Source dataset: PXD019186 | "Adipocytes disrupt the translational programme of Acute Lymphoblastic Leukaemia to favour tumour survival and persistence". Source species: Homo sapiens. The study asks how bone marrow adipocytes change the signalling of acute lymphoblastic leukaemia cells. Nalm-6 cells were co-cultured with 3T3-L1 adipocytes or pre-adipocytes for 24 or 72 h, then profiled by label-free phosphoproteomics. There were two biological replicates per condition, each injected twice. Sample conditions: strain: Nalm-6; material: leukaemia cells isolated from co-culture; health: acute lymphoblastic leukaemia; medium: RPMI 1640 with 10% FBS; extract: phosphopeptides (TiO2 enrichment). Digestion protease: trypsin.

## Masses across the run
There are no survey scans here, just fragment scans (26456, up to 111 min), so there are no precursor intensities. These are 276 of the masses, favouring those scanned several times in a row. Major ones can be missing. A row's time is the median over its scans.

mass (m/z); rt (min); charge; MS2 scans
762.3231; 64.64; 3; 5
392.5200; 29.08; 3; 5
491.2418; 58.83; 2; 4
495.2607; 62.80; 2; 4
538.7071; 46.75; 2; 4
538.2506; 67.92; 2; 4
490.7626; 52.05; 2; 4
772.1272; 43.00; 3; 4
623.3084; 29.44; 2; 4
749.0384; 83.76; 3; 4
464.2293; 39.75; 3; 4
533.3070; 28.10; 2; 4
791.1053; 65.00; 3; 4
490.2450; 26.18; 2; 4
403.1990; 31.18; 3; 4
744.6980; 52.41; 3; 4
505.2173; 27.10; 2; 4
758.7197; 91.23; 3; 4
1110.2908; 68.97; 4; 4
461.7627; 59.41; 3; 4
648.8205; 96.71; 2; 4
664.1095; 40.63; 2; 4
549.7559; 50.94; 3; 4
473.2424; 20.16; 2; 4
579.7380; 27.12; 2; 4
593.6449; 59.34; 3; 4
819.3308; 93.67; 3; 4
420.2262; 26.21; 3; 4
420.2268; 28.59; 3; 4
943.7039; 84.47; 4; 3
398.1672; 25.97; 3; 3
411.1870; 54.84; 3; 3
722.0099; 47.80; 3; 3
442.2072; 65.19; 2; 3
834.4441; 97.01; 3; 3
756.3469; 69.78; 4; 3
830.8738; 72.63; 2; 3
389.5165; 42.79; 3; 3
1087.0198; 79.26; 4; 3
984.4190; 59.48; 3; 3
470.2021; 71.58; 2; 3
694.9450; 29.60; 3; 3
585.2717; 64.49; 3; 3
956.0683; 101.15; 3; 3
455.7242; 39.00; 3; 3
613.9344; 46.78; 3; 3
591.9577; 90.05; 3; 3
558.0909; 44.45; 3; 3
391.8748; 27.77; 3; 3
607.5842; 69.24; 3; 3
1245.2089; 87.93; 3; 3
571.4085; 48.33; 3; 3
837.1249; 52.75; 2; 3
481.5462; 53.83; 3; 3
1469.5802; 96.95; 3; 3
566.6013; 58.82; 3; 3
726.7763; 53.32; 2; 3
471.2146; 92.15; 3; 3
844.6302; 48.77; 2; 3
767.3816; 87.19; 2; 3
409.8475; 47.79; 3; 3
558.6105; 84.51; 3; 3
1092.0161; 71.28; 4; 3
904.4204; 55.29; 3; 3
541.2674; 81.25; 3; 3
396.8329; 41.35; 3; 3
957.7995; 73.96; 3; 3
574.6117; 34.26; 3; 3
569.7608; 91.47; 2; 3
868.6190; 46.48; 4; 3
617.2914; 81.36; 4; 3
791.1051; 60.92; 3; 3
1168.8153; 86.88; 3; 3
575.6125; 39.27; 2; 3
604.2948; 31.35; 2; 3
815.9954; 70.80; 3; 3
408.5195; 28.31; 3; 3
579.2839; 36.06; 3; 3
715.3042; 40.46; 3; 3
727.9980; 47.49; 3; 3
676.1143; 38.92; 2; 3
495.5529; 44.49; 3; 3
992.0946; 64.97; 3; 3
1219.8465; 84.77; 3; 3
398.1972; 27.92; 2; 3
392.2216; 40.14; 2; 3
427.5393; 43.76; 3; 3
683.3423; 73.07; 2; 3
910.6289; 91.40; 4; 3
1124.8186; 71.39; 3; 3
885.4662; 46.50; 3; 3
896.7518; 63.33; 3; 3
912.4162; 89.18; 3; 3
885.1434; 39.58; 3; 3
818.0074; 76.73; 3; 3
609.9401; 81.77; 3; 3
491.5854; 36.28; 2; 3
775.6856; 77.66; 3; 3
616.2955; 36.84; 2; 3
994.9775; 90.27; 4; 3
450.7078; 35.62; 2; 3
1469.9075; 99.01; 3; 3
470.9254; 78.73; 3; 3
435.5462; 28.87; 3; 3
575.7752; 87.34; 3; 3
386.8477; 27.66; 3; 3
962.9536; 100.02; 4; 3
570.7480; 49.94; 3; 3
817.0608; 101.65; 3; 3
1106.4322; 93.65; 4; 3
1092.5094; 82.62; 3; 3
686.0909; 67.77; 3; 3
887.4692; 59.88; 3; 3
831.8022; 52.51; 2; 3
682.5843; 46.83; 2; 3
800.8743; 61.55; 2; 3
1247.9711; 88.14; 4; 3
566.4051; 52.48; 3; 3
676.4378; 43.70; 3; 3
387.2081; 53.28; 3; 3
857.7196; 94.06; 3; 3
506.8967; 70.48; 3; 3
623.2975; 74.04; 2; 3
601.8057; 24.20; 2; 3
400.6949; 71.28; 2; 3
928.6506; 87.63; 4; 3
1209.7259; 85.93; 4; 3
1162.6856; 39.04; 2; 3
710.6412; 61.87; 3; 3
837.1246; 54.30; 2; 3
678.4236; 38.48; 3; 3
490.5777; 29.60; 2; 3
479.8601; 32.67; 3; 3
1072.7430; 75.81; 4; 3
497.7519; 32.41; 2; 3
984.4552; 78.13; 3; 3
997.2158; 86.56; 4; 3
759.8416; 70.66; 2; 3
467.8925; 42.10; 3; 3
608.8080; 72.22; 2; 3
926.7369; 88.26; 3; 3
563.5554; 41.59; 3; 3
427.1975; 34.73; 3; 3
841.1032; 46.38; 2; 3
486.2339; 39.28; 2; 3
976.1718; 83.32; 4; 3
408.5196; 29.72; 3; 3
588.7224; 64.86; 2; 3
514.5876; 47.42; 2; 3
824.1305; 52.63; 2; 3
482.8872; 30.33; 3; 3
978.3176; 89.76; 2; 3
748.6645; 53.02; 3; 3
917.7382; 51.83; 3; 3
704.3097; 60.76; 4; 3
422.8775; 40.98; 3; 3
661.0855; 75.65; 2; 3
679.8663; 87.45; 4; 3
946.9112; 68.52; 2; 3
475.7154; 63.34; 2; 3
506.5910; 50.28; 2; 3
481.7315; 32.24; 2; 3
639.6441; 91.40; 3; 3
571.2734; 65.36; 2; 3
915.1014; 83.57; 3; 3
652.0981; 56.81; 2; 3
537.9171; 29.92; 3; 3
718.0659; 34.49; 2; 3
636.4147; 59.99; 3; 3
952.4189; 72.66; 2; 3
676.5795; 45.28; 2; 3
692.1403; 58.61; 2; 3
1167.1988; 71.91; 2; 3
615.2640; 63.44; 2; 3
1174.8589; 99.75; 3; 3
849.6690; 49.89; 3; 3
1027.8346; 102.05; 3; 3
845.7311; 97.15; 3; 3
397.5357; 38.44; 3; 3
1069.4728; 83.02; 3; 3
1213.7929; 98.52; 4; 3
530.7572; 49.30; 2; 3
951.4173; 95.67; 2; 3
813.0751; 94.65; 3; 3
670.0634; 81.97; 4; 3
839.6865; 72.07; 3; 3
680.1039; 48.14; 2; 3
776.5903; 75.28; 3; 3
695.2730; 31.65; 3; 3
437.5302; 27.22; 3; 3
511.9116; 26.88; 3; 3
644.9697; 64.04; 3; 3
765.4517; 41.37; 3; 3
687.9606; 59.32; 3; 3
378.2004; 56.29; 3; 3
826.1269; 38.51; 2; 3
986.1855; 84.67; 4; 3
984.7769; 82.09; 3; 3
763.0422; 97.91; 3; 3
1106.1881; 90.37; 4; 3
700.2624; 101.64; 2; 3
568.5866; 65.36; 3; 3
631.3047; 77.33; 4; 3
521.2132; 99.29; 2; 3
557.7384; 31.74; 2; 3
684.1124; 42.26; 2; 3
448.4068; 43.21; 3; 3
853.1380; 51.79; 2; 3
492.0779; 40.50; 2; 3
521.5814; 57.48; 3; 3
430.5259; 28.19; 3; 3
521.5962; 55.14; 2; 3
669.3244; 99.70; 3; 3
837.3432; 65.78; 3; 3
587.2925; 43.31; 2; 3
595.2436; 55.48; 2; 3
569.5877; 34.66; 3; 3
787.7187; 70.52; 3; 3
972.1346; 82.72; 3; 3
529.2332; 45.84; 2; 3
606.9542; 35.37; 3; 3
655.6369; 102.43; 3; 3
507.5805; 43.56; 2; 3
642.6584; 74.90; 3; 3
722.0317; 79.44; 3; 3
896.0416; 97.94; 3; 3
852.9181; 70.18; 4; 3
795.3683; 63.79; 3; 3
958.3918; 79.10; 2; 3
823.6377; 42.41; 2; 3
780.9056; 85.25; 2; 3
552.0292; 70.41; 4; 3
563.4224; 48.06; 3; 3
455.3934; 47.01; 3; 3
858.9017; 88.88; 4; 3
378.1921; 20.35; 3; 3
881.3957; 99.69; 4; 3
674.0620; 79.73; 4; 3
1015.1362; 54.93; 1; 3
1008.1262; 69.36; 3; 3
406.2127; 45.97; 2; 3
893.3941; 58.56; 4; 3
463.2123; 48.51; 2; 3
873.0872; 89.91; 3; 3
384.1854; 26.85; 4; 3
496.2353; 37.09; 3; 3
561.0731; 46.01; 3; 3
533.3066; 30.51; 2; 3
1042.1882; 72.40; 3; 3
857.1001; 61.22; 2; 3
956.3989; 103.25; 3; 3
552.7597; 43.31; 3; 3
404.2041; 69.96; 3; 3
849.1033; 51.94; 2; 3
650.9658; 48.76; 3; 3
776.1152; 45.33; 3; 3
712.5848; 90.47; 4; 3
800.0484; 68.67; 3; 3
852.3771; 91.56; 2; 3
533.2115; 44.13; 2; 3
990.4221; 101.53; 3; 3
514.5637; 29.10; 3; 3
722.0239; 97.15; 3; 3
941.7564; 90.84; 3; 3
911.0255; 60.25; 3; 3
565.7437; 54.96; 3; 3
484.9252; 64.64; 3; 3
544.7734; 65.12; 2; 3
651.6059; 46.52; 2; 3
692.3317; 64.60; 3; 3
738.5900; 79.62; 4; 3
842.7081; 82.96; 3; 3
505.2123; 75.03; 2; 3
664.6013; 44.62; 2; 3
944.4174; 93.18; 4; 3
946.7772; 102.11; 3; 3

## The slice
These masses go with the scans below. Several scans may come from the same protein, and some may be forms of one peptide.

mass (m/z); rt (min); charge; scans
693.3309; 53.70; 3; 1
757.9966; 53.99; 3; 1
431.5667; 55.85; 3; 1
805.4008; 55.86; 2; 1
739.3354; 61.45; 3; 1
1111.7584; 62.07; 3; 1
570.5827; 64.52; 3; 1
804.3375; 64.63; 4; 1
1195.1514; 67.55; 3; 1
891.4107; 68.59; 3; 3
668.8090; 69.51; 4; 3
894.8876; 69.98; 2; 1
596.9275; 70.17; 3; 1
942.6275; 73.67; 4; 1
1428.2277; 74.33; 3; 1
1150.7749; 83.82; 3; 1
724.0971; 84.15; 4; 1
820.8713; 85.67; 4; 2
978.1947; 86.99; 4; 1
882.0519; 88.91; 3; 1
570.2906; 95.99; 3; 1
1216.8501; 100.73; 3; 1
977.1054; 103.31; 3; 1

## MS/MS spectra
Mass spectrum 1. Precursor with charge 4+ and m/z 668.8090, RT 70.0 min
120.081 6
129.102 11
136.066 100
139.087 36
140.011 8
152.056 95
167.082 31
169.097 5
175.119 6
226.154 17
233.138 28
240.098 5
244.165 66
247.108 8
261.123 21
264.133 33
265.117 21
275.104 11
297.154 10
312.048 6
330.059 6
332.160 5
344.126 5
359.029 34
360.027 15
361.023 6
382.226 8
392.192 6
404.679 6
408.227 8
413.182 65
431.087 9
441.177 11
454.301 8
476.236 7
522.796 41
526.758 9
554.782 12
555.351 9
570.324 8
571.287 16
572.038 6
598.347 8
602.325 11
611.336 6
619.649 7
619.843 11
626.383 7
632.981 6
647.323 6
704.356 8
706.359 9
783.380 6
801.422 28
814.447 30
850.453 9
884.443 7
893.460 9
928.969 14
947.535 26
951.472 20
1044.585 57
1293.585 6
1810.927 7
Top candidate: EYSPPYAPSHQQY(ph)PPSHATPLPK
Assignment confidence: very low, 30%
Alternatives: EYSPPY(ph)APSHQQYPPSHATPLPK (very low, 30%); EYSPPYAPS(ph)HQQYPPSHATPLPK (very low, 15%); EYS(ph)PPYAPSHQQYPPSHATPLPK (very low, 10%)
Protein: Zinc finger CCCH domain-containing protein 4 (ZC3H4, Q9UPT8)
Annotation for the first candidate: 129.102 -> y1-H2O, 226.154 -> y2-H2O, 244.165 -> y2, 265.117 -> a2, 275.104 -> b2-H2O, 332.160 -> int. PYA, 382.226 -> y7++, 454.301 -> y4, 522.796 -> y10++, 555.351 -> y5, 626.383 -> y6, 947.535 -> y9, 1044.585 -> y10

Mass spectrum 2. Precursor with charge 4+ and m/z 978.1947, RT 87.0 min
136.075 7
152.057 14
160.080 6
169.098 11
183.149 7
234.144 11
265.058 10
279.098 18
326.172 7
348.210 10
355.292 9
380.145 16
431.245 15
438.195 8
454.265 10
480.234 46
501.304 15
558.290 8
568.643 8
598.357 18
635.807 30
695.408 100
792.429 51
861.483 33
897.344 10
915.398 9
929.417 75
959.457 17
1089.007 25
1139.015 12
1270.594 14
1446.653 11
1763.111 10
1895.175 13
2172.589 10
Top candidate: YDTPIDKPSDSLSIGN(deam)GDNSQQISNSDTPS(ph)PPPGLSK
Assignment confidence: very low, 35%
Alternatives: YDTPIDKPSDSLSIGNGDN(deam)SQQISNSDTPS(ph)PPPGLSK (very low, 5%); YDTPIDKPSDSLSIGNGDNSQQISN(deam)SDTPS(ph)PPPGLSK (very low, 5%)
Protein: CCR4-NOT transcription complex subunit 4 (CNOT4, O95628), if the peptide is right
Annotation for the first candidate: 136.075 -> Imm-Y, 234.144 -> y2, 265.058 -> int. PS(ph), 279.098 -> b2, 326.172 -> int. PID, 348.210 -> y7++, 380.145 -> b3, 431.245 -> y9-H3PO4++, 454.265 -> int. PIDK, 480.234 -> y9++, 501.304 -> y5, 598.357 -> y6, 695.408 -> y7, 861.483 -> y9-H3PO4, 959.457 -> y9

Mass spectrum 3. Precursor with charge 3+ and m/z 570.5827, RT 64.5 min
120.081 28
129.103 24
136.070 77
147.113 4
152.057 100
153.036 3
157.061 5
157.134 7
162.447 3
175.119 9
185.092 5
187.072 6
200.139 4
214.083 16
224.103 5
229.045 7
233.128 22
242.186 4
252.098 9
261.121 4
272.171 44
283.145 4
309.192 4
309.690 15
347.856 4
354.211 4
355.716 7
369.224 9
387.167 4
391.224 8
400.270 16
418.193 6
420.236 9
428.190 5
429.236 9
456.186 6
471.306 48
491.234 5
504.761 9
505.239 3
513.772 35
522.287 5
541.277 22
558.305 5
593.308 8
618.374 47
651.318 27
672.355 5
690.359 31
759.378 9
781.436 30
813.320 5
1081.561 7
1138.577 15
Top candidate: no confident match

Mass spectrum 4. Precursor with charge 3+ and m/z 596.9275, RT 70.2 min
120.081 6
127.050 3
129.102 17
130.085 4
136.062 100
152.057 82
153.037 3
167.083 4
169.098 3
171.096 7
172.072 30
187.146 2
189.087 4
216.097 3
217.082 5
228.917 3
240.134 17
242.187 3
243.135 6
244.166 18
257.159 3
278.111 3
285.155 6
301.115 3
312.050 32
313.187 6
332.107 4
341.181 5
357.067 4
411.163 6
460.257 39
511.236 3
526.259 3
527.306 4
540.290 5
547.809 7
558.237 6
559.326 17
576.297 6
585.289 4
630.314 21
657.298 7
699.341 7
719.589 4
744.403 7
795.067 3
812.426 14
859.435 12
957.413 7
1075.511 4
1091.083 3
Top candidate: GNIETTSEDGQVFS(ph)PK
Assignment confidence: high, 99%
Protein: Zinc finger CCCH domain-containing protein 13 (ZC3H13, Q5T200)
Annotation: 120.081 -> Imm-F, 129.102 -> y1-H2O, 130.085 -> y1-NH3, 172.072 -> b2, 244.166 -> y2, 257.159 -> a3, 285.155 -> b3, 301.115 -> int. DGQ, 313.187 -> y3-H3PO4, 332.107 -> int. SED, 411.163 -> y3, 460.257 -> y4-H3PO4, 558.237 -> y4, 559.326 -> y5-H3PO4, 657.298 -> y5, 744.403 -> y7-H3PO4, 859.435 -> y8-H3PO4, 957.413 -> y8, 1075.511 -> y10-H3PO4

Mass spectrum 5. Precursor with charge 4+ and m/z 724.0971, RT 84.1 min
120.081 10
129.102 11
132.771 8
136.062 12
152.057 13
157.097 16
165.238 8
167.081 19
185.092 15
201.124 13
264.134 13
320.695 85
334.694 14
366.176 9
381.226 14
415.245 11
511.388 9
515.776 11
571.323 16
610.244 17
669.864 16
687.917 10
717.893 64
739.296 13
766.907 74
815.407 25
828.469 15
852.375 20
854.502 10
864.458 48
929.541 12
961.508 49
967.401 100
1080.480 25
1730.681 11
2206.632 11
Top candidate: EVHDELEDLPSPPPPLS(ph)PPPTTSPHK
Assignment confidence: fairly high, 90%
Protein: Gephyrin (GPHN, Q9NQX3)
Annotation: 129.102 -> y1-H2O, 157.097 -> int. PS-CO, 167.081 -> int. PS-H2O, 185.092 -> int. PS, 201.124 -> a2, 366.176 -> b3, 381.226 -> y3, 515.776 -> y10-H3PO4++, 610.244 -> b5, 717.893 -> y14-H3PO4++, 815.407 -> y15++, 852.375 -> b7, 864.458 -> y8, 961.508 -> y9, 967.401 -> b8, 1080.480 -> b9

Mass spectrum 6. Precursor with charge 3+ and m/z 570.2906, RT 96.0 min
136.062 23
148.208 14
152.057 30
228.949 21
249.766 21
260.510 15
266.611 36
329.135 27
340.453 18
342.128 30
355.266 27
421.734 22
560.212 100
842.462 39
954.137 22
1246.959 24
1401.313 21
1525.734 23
Top candidate: TPS(ph)PPPPIPEDIALGK
Assignment confidence: very low, 35%
Alternatives: T(ph)PSPPPPIPEDIALGK (very low, 25%)
Protein: Zinc finger CCCH domain-containing protein 13 (ZC3H13, Q5T200), if the peptide is right
Annotation for the first candidate: 342.128 -> int. PED, 421.734 -> y8++, 560.212 -> b5, 842.462 -> y8

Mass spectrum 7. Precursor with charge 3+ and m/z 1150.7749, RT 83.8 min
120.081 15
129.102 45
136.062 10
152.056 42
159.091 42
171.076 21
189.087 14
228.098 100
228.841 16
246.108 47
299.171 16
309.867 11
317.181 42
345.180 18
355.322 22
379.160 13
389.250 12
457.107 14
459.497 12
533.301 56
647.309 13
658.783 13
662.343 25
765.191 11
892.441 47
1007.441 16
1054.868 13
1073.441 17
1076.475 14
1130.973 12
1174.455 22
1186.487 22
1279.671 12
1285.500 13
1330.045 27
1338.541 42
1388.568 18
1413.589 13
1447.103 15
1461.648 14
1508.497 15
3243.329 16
Top candidate: STGVSFWTQDS(ph)DENEQEQQS(ph)DTEEGSNKK
Assignment confidence: very low, 35%
Alternatives: STGVSFWT(ph)QDSDENEQEQQS(ph)DTEEGSNKK (very low, 25%); STGVS(ph)FWTQDSDENEQEQQS(ph)DTEEGSNKK (very low, 20%)
Protein: Protein phosphatase 1 regulatory subunit 12A (PPP1R12A, O14974)
Annotation for the first candidate: 120.081 -> Imm-F, 129.102 -> y1-H2O, 159.091 -> Imm-W, 171.076 -> b2-H2O, 189.087 -> b2, 228.098 -> b3-H2O, 246.108 -> b3, 317.181 -> a4, 345.180 -> b4, 389.250 -> y3, 533.301 -> y5, 662.343 -> y6, 892.441 -> y8, 1076.475 -> y10-H3PO4, 1174.455 -> y10, 1285.500 -> y11-NH3, 1461.648 -> y13-H3PO4

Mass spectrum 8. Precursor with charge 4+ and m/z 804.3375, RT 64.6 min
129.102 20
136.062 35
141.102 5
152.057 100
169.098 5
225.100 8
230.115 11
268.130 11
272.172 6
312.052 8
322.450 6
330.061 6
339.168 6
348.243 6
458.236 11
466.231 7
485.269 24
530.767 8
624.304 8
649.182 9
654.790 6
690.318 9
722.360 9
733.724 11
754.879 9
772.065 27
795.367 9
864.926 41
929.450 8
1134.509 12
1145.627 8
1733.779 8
Top candidate: none found

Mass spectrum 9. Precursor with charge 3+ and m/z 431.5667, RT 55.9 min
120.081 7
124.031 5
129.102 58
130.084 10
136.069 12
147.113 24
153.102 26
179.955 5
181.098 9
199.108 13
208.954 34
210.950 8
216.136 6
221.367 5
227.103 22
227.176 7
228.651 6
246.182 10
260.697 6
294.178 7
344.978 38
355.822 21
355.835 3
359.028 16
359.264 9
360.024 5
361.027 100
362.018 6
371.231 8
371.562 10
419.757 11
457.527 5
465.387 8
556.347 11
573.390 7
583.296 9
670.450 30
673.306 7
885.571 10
Top candidate: T(ph)PESKPTILVK
Assignment confidence: fairly high, 90%
Alternatives: TPES(ph)KPTILVK (very low, 5%)
Protein: RRP15-like protein (RRP15, Q9Y3B9)
Annotation for the first candidate: 129.102 -> y1-H2O, 130.084 -> y1-NH3, 147.113 -> y1, 181.098 -> b2-H3PO4, 246.182 -> y2, 359.264 -> y3, 371.231 -> y10+++, 556.347 -> y10++, 573.390 -> y5, 670.450 -> y6, 885.571 -> y8

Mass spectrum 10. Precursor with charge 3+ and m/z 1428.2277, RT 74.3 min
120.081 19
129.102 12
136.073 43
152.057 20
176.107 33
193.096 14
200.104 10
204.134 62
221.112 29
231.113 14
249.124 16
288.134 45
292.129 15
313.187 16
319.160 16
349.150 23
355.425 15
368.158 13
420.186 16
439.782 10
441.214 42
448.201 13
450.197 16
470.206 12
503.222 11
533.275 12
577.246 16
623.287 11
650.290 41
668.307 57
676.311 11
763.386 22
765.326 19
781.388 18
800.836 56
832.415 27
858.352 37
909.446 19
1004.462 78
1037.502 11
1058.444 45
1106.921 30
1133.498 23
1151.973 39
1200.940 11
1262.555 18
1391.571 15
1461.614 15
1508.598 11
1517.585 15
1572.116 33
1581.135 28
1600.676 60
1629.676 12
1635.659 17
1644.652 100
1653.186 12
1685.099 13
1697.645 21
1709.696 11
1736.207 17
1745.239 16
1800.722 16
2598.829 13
Top candidate: FTGYQAIQQQS(ph)SSETEGEGGNTADASS(ph)EEEGDRVEEDGK
Assignment confidence: very low, 10%
Alternatives: FTGYQAIQQQS(ph)SSETEGEGGNTADAS(ph)SEEEGDRVEEDGK (very low, 5%); FTGYQAIQQQSS(ph)SETEGEGGNTADASS(ph)EEEGDRVEEDGK (very low, 5%); FTGYQAIQQQS(ph)SS(ph)ETEGEGGNTADASSEEEGDRVEEDGK (very low, 5%)
Protein: Hepatoma-derived growth factor-related protein 3 (HDGFL3, Q9Y3E1), if the peptide is right
Annotation for the first candidate: 120.081 -> Imm-F, 129.102 -> y1-H2O, 136.073 -> Imm-Y, 204.134 -> y2, 231.113 -> b2-H2O, 249.124 -> b2, 288.134 -> b3-H2O, 313.187 -> int. QAI, 319.160 -> y3, 349.150 -> int. GYQ, 420.186 -> int. GYQA, 448.201 -> y4, 450.197 -> int. TGYQ, 577.246 -> y5, 650.290 -> b6-H2O, 668.307 -> b6, 676.311 -> y6, 763.386 -> b7-H2O, 781.388 -> b7, 832.415 -> y7, 909.446 -> b8, 1004.462 -> y9, 1037.502 -> b9, 1133.498 -> y10, 1200.940 -> y23-NH3++, 1262.555 -> y11, 1391.571 -> y12, 1635.659 -> b14

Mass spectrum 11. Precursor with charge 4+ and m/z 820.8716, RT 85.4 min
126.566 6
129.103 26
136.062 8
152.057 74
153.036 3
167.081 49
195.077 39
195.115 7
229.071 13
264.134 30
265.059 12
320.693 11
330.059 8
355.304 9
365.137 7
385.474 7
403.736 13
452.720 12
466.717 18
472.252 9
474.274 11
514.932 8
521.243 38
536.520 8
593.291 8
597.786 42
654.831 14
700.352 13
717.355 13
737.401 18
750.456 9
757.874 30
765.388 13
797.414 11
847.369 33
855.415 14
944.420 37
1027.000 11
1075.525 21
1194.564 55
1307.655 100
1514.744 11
Top candidate: VKEVHDELEDLPS(ph)PPPPLS(ph)PPPTTS(ph)PHK
Assignment confidence: low, 50%
Alternatives: VKEVHDELEDLPS(ph)PPPPLS(ph)PPPTT(ph)SPHK (very low, 5%)
Protein: Gephyrin (GPHN, Q9NQX3), if the peptide is right
Annotation for the first candidate: 129.103 -> y1-H2O, 265.059 -> int. PS(ph), 472.252 -> y9-H3PO4++, 521.243 -> y9++, 597.786 -> b10++, 757.874 -> y14-H3PO4++, 847.369 -> y7, 944.420 -> y8, 1194.564 -> b10, 1307.655 -> b11, 1514.744 -> y14-H3PO4

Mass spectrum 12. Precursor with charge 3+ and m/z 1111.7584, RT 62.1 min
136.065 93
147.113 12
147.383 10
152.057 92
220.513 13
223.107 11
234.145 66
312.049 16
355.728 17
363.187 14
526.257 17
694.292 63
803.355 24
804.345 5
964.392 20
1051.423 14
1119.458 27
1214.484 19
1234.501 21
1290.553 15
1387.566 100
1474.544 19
Top candidate: GYNHGQGSYSYSNSYNS(ph)PGGGGGSDYNYESK
Assignment confidence: low, 45%
Alternatives: GYNHGQGSYSYSNS(ph)YNSPGGGGGSDYNYESK (very low, 25%); GYNHGQGSYSYS(ph)NSYNSPGGGGGSDYNYESK (very low, 15%); GYNHGQGSYSYSNSY(ph)NSPGGGGGSDYNYESK (very low, 5%)
Protein: Interleukin enhancer-binding factor 3 (ILF3, Q12906)
Annotation for the first candidate: 147.113 -> y1, 234.145 -> y2, 363.187 -> y3, 694.292 -> y14++, 803.355 -> y6, 964.392 -> b9, 1051.423 -> b10, 1119.458 -> y10, 1214.484 -> b11, 1387.566 -> y14

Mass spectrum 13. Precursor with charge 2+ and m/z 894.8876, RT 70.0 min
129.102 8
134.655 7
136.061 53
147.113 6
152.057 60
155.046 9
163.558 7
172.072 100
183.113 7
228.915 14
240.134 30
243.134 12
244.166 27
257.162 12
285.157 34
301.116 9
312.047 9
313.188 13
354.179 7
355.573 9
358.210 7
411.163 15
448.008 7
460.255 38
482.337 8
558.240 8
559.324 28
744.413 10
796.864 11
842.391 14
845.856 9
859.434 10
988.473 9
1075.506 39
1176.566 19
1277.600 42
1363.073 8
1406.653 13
Same neutral mass as scan 4, at another charge and at about the same time. Recurring here: that scan's b2, b3, y2, y3 and y4.
Top candidate: GNIETTSEDGQVFS(ph)PK
Assignment confidence: high, 99%
Protein: Zinc finger CCCH domain-containing protein 13 (ZC3H13, Q5T200)
Annotation: 129.102 -> y1-H2O, 147.113 -> y1, 155.046 -> b2-NH3, 172.072 -> b2, 243.134 -> int. IE, 244.166 -> y2, 257.162 -> a3, 285.157 -> b3, 301.116 -> int. DGQ, 313.188 -> y3-H3PO4, 411.163 -> y3, 460.255 -> y4-H3PO4, 558.240 -> y4, 559.324 -> y5-H3PO4, 744.413 -> y7-H3PO4, 842.391 -> y7, 859.434 -> y8-H3PO4, 988.473 -> y9-H3PO4, 1075.506 -> y10-H3PO4, 1176.566 -> y11-H3PO4, 1277.600 -> y12-H3PO4, 1406.653 -> y13-H3PO4

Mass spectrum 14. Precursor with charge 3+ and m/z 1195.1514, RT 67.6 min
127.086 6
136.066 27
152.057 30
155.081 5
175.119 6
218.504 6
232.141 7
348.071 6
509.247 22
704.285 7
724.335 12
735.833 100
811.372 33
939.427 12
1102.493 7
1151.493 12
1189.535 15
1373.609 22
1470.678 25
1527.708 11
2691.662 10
Top candidate: QGGYSQSNYNS(ph)PGSGQNYSGPPSSYQSSQGGYGR
Assignment confidence: low, 45%
Alternatives: QGGYS(ph)QSNYNSPGSGQNYSGPPSSYQSSQGGYGR (very low, 10%); QGGYSQSNYNSPGS(ph)GQNYSGPPSSYQSSQGGYGR (very low, 10%); QGGYSQS(ph)NYNSPGSGQNYSGPPSSYQSSQGGYGR (very low, 10%)
Protein: Interleukin enhancer-binding factor 3 (ILF3, Q12906), if the peptide is right
Annotation for the first candidate: 127.086 -> int. PG-CO, 155.081 -> int. PG, 175.119 -> y1, 232.141 -> y2, 509.247 -> y5, 724.335 -> y7, 735.833 -> y14++, 811.372 -> y8, 939.427 -> y9, 1102.493 -> y10, 1189.535 -> y11, 1373.609 -> y13, 1470.678 -> y14

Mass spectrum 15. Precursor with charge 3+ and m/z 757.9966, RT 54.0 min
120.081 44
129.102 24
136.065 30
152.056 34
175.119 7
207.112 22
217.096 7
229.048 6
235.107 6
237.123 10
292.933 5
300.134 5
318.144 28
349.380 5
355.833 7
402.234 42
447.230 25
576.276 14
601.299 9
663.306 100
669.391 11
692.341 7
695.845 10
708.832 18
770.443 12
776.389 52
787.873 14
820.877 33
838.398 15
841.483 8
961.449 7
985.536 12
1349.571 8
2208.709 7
Top candidate: FSTYTS(ph)DKDENKLSEASGGR
Assignment confidence: fairly high, 90%
Protein: Zinc finger CCCH domain-containing protein 15 (ZC3H15, Q8WU90)
Annotation: 120.081 -> Imm-F, 175.119 -> y1, 207.112 -> a2, 217.096 -> b2-H2O, 235.107 -> b2, 318.144 -> b3-H2O, 447.230 -> y5, 576.276 -> y6, 663.306 -> y7, 695.845 -> y13++, 776.389 -> y8, 787.873 -> y15-H3PO4++, 838.398 -> y16-H3PO4++

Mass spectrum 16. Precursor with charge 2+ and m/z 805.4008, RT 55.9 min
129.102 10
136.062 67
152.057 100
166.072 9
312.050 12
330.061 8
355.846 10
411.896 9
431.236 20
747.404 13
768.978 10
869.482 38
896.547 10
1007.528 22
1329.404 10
Top candidate: KTSAVSS(ph)PLLDQQR
Assignment confidence: low, 40%
Alternatives: KTSAVS(ph)SPLLDQQR (very low, 10%); KTS(ph)AVSSPLLDQQR (very low, 5%)
Protein: Zinc finger CCCH domain-containing protein 13 (ZC3H13, Q5T200), if the peptide is right
Annotation for the first candidate: 431.236 -> y3, 869.482 -> y7

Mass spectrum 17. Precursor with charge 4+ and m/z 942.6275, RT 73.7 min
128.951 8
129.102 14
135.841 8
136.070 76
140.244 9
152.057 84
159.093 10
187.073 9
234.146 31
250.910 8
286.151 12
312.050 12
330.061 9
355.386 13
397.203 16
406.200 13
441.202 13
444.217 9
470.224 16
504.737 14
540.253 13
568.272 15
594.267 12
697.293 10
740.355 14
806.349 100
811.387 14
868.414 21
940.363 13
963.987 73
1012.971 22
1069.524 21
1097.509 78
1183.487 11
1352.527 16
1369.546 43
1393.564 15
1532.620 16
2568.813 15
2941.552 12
Top candidate: REPGGWGAGASAPVEDDS(ph)DAETYGEENDEQGNYSK
Assignment confidence: low, 45%
Alternatives: REPGGWGAGAS(ph)APVEDDSDAETYGEENDEQGNYSK (low, 40%)
Protein: Cell death regulator Aven (AVEN, Q9NQS1)
Annotation for the first candidate: 129.102 -> y1-H2O, 159.093 -> Imm-W, 234.146 -> y2, 286.151 -> b2, 397.203 -> y3, 406.200 -> b8++, 470.224 -> b10++, 504.737 -> b11-H2O++, 540.253 -> b12-H2O++, 568.272 -> y5, 740.355 -> b7, 811.387 -> b8, 868.414 -> b9, 1069.524 -> a12, 1097.509 -> b12, 1183.487 -> y10, 1352.527 -> y12-NH3, 1369.546 -> y12, 1532.620 -> y13

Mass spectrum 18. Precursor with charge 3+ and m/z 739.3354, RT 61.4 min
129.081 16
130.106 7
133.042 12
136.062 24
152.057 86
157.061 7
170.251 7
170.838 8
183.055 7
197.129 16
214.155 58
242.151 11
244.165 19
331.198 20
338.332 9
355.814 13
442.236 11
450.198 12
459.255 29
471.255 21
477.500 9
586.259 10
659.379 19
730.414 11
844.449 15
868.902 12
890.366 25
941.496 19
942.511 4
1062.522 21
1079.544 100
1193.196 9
Top candidate: QISSSSTGC(cam)LSS(ph)PNATVQSPK
Assignment confidence: very low, 15%
Alternatives: QISS(ph)SSTGC(cam)LSSPNATVQSPK (very low, 15%); QIS(ph)SSSTGC(cam)LSSPNATVQSPK (very low, 15%); QISSS(ph)STGC(cam)LSSPNATVQSPK (very low, 15%)
Protein: Influenza virus NS1A-binding protein (IVNS1ABP, Q9Y6Y0), if the peptide is right
Annotation for the first candidate: 133.042 -> Imm-C(cam), 214.155 -> a2, 242.151 -> b2, 244.165 -> y2, 331.198 -> y3, 442.236 -> y4-NH3, 459.255 -> y4, 471.255 -> y9++, 659.379 -> y6, 730.414 -> y7, 844.449 -> y8, 890.366 -> b9-H2O, 941.496 -> y9

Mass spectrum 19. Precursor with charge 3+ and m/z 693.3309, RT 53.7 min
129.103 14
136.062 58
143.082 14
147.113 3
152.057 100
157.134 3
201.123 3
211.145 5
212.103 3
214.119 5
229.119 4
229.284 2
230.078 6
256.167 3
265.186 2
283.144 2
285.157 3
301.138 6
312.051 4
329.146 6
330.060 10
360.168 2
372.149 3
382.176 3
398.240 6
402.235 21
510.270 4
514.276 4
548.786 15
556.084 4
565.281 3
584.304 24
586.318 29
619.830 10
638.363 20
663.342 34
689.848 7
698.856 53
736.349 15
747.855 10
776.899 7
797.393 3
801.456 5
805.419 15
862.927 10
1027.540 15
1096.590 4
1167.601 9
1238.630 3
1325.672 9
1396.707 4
Top candidate: AALDGGVASAAS(ph)PESKPSPGTK
Assignment confidence: high, 99%
Protein: Beta/gamma crystallin domain-containing protein 1 (CRYBG1, Q9Y4K1)
Annotation: 129.103 -> y1-H2O, 143.082 -> b2, 147.113 -> y1, 201.123 -> int. LD-CO, 214.119 -> int. GGV, 229.119 -> int. LD, 230.078 -> int. DGG, 256.167 -> b3, 285.157 -> int. GGVA, 329.146 -> int. DGGV, 402.235 -> y4, 514.276 -> y10++, 548.786 -> y11-H3PO4++, 584.304 -> b7, 586.318 -> y6, 619.830 -> y13-H3PO4++, 663.342 -> y14-H3PO4++, 698.856 -> y15-H3PO4++, 747.855 -> y15++, 776.899 -> y17-H3PO4++, 797.393 -> y16++, 801.456 -> y8, 805.419 -> y18-H3PO4++, 862.927 -> y19-H3PO4++, 1027.540 -> y10, 1167.601 -> y12-H3PO4, 1238.630 -> y13-H3PO4, 1325.672 -> y14-H3PO4, 1396.707 -> y15-H3PO4

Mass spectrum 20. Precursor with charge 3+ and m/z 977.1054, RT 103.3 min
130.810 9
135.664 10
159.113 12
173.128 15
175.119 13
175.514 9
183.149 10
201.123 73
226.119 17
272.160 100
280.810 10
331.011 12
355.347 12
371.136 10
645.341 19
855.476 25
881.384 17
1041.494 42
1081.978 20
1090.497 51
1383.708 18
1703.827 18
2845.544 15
Top candidate: SLAIPST(ph)PPNSPSHSPC(cam)PS(ph)PLPFEPR
Assignment confidence: very low, 15%
Alternatives: SLAIPST(ph)PPNSPSHS(ph)PC(cam)PSPLPFEPR (very low, 10%); SLAIPS(ph)TPPNSPSHSPC(cam)PS(ph)PLPFEPR (very low, 10%); SLAIPS(ph)TPPNSPSHS(ph)PC(cam)PSPLPFEPR (very low, 10%)
Protein: Trafficking kinesin-binding protein 2 (TRAK2, O60296), if the peptide is right
Annotation for the first candidate: 173.128 -> a2, 175.119 -> y1, 201.123 -> b2, 272.160 -> b3, 645.341 -> y5, 855.476 -> y7, 1041.494 -> y19-H3PO4++, 1081.978 -> y19-NH3++, 1090.497 -> y19++

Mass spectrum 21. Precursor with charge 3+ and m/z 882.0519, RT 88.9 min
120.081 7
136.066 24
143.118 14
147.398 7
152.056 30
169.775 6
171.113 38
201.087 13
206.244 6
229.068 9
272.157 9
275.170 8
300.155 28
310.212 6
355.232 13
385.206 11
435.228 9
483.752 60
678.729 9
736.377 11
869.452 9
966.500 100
Top candidate: VAELALS(ph)LSSTS(ph)DDEPPSSVSHGAK
Assignment confidence: very low, 10%
Alternatives: VAELALS(ph)LSS(ph)TSDDEPPSSVSHGAK (very low, 5%); VAELALS(ph)LS(ph)STSDDEPPSSVSHGAK (very low, 5%); VAELALSLS(ph)STS(ph)DDEPPSSVSHGAK (very low, 5%)
Protein: Cap-specific mRNA (nucleoside-2'-O-)-methyltransferase 1 (CMTR1, Q8N1G2), if the peptide is right
Annotation for the first candidate: 143.118 -> a2, 171.113 -> b2, 201.087 -> int. AE, 272.157 -> a3, 275.170 -> y3, 300.155 -> b3, 385.206 -> int. AELA, 435.228 -> y9++, 483.752 -> y10++, 869.452 -> y9, 966.500 -> y10

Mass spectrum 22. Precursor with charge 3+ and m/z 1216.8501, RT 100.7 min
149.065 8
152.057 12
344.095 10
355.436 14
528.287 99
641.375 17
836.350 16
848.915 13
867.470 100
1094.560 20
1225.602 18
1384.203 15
Top candidate: GAEQDNPNQYSWGENYAGSSGLMSAS(ph)PELGPAQR
Assignment confidence: low, 45%
Alternatives: GAEQDNPNQYSWGENYAGSSGLMS(ph)ASPELGPAQR (very low, 10%)
Protein: 4'-phosphopantetheine phosphatase (PANK4, Q9NVE7), if the peptide is right
Annotation for the first candidate: 528.287 -> y5, 641.375 -> y6, 867.470 -> y8, 1094.560 -> y11-H3PO4, 1225.602 -> y12-H3PO4

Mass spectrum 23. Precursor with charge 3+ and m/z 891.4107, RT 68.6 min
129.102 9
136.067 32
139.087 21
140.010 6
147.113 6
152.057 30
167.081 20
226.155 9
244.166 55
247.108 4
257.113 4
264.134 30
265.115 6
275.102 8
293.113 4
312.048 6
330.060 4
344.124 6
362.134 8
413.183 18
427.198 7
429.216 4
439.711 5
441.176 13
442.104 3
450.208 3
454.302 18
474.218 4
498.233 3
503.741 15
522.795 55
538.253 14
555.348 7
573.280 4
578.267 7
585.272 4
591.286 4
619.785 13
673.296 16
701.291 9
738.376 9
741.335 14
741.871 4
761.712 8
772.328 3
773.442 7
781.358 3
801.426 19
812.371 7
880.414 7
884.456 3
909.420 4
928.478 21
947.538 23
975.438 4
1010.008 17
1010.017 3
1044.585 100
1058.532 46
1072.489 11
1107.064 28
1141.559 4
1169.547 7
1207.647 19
Top candidate: EYS(ph)PPYAPSHQQYPPSHATPLPK
Assignment confidence: high, 99%
Protein: Zinc finger CCCH domain-containing protein 4 (ZC3H4, Q9UPT8)
Annotation: 129.102 -> y1-H2O, 147.113 -> y1, 226.155 -> y2-H2O, 244.166 -> y2, 265.115 -> a2, 275.102 -> b2-H2O, 293.113 -> b2, 362.134 -> b3-H3PO4, 429.216 -> int. PPYA, 442.104 -> b3-H2O, 450.208 -> int. PSHQ, 454.302 -> y4, 522.795 -> y10++, 555.348 -> y5, 578.267 -> int. PSHQQ, 591.286 -> int. PPSHAT, 738.376 -> y20+++, 741.335 -> int. PSHQQY, 928.478 -> y17++, 947.538 -> y9, 1010.008 -> y18++, 1044.585 -> y10, 1058.532 -> y19++, 1107.064 -> y20++, 1207.647 -> y11

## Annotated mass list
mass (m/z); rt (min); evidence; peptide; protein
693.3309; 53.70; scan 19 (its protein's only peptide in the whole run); AALDGGVASAAS(ph)PESKPSPGTK; CRYBG1 (rests on one peptide)
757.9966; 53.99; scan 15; FSTYTS(ph)DKDENKLSEASGGR; ZC3H15
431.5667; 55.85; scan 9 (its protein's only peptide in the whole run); T(ph)PESKPTILVK (site uncertain); RRP15 (rests on one peptide)
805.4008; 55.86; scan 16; KTSAVSS(ph)PLLDQQR (only a guess); ZC3H13, if the peptide is right
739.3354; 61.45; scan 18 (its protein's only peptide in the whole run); QISSSSTGC(cam)LSS(ph)PNATVQSPK (only a guess); IVNS1ABP, if the peptide is right (rests on one peptide)
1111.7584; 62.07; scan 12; GYNHGQGSYSYSNSYNS(ph)PGGGGGSDYNYESK (site uncertain); ILF3
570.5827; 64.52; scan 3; unassigned; -
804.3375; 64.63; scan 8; unassigned; -
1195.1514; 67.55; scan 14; QGGYSQSNYNS(ph)PGSGQNYSGPPSSYQSSQGGYGR (only a guess); ILF3, if the peptide is right
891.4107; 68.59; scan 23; EYS(ph)PPYAPSHQQYPPSHATPLPK; ZC3H4
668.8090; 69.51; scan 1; EYSPPYAPSHQQY(ph)PPSHATPLPK (site uncertain); ZC3H4
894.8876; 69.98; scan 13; GNIETTSEDGQVFS(ph)PK; ZC3H13
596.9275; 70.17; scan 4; GNIETTSEDGQVFS(ph)PK; ZC3H13
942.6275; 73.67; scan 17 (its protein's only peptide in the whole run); REPGGWGAGASAPVEDDS(ph)DAETYGEENDEQGNYSK (site uncertain); AVEN (rests on one peptide)
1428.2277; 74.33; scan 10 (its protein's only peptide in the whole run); FTGYQAIQQQS(ph)SSETEGEGGNTADASS(ph)EEEGDRVEEDGK (only a guess); HDGFL3, if the peptide is right (rests on one peptide)
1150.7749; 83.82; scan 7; STGVSFWTQDS(ph)DENEQEQQS(ph)DTEEGSNKK (site uncertain); PPP1R12A
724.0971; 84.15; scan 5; EVHDELEDLPSPPPPLS(ph)PPPTTSPHK; GPHN
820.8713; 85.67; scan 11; VKEVHDELEDLPS(ph)PPPPLS(ph)PPPTTS(ph)PHK (uncertain); GPHN, if the peptide is right
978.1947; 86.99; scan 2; YDTPIDKPSDSLSIGN(deam)GDNSQQISNSDTPS(ph)PPPGLSK (only a guess); CNOT4, if the peptide is right
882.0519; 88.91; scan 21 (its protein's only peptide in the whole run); VAELALS(ph)LSSTS(ph)DDEPPSSVSHGAK (only a guess); CMTR1, if the peptide is right (rests on one peptide)
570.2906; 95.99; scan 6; TPS(ph)PPPPIPEDIALGK (only a guess); ZC3H13, if the peptide is right
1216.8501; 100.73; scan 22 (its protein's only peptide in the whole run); GAEQDNPNQYSWGENYAGSSGLMSAS(ph)PELGPAQR (only a guess); PANK4, if the peptide is right (rests on one peptide)
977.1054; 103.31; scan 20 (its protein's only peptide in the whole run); SLAIPST(ph)PPNSPSHSPC(cam)PS(ph)PLPFEPR (only a guess); TRAK2, if the peptide is right (rests on one peptide)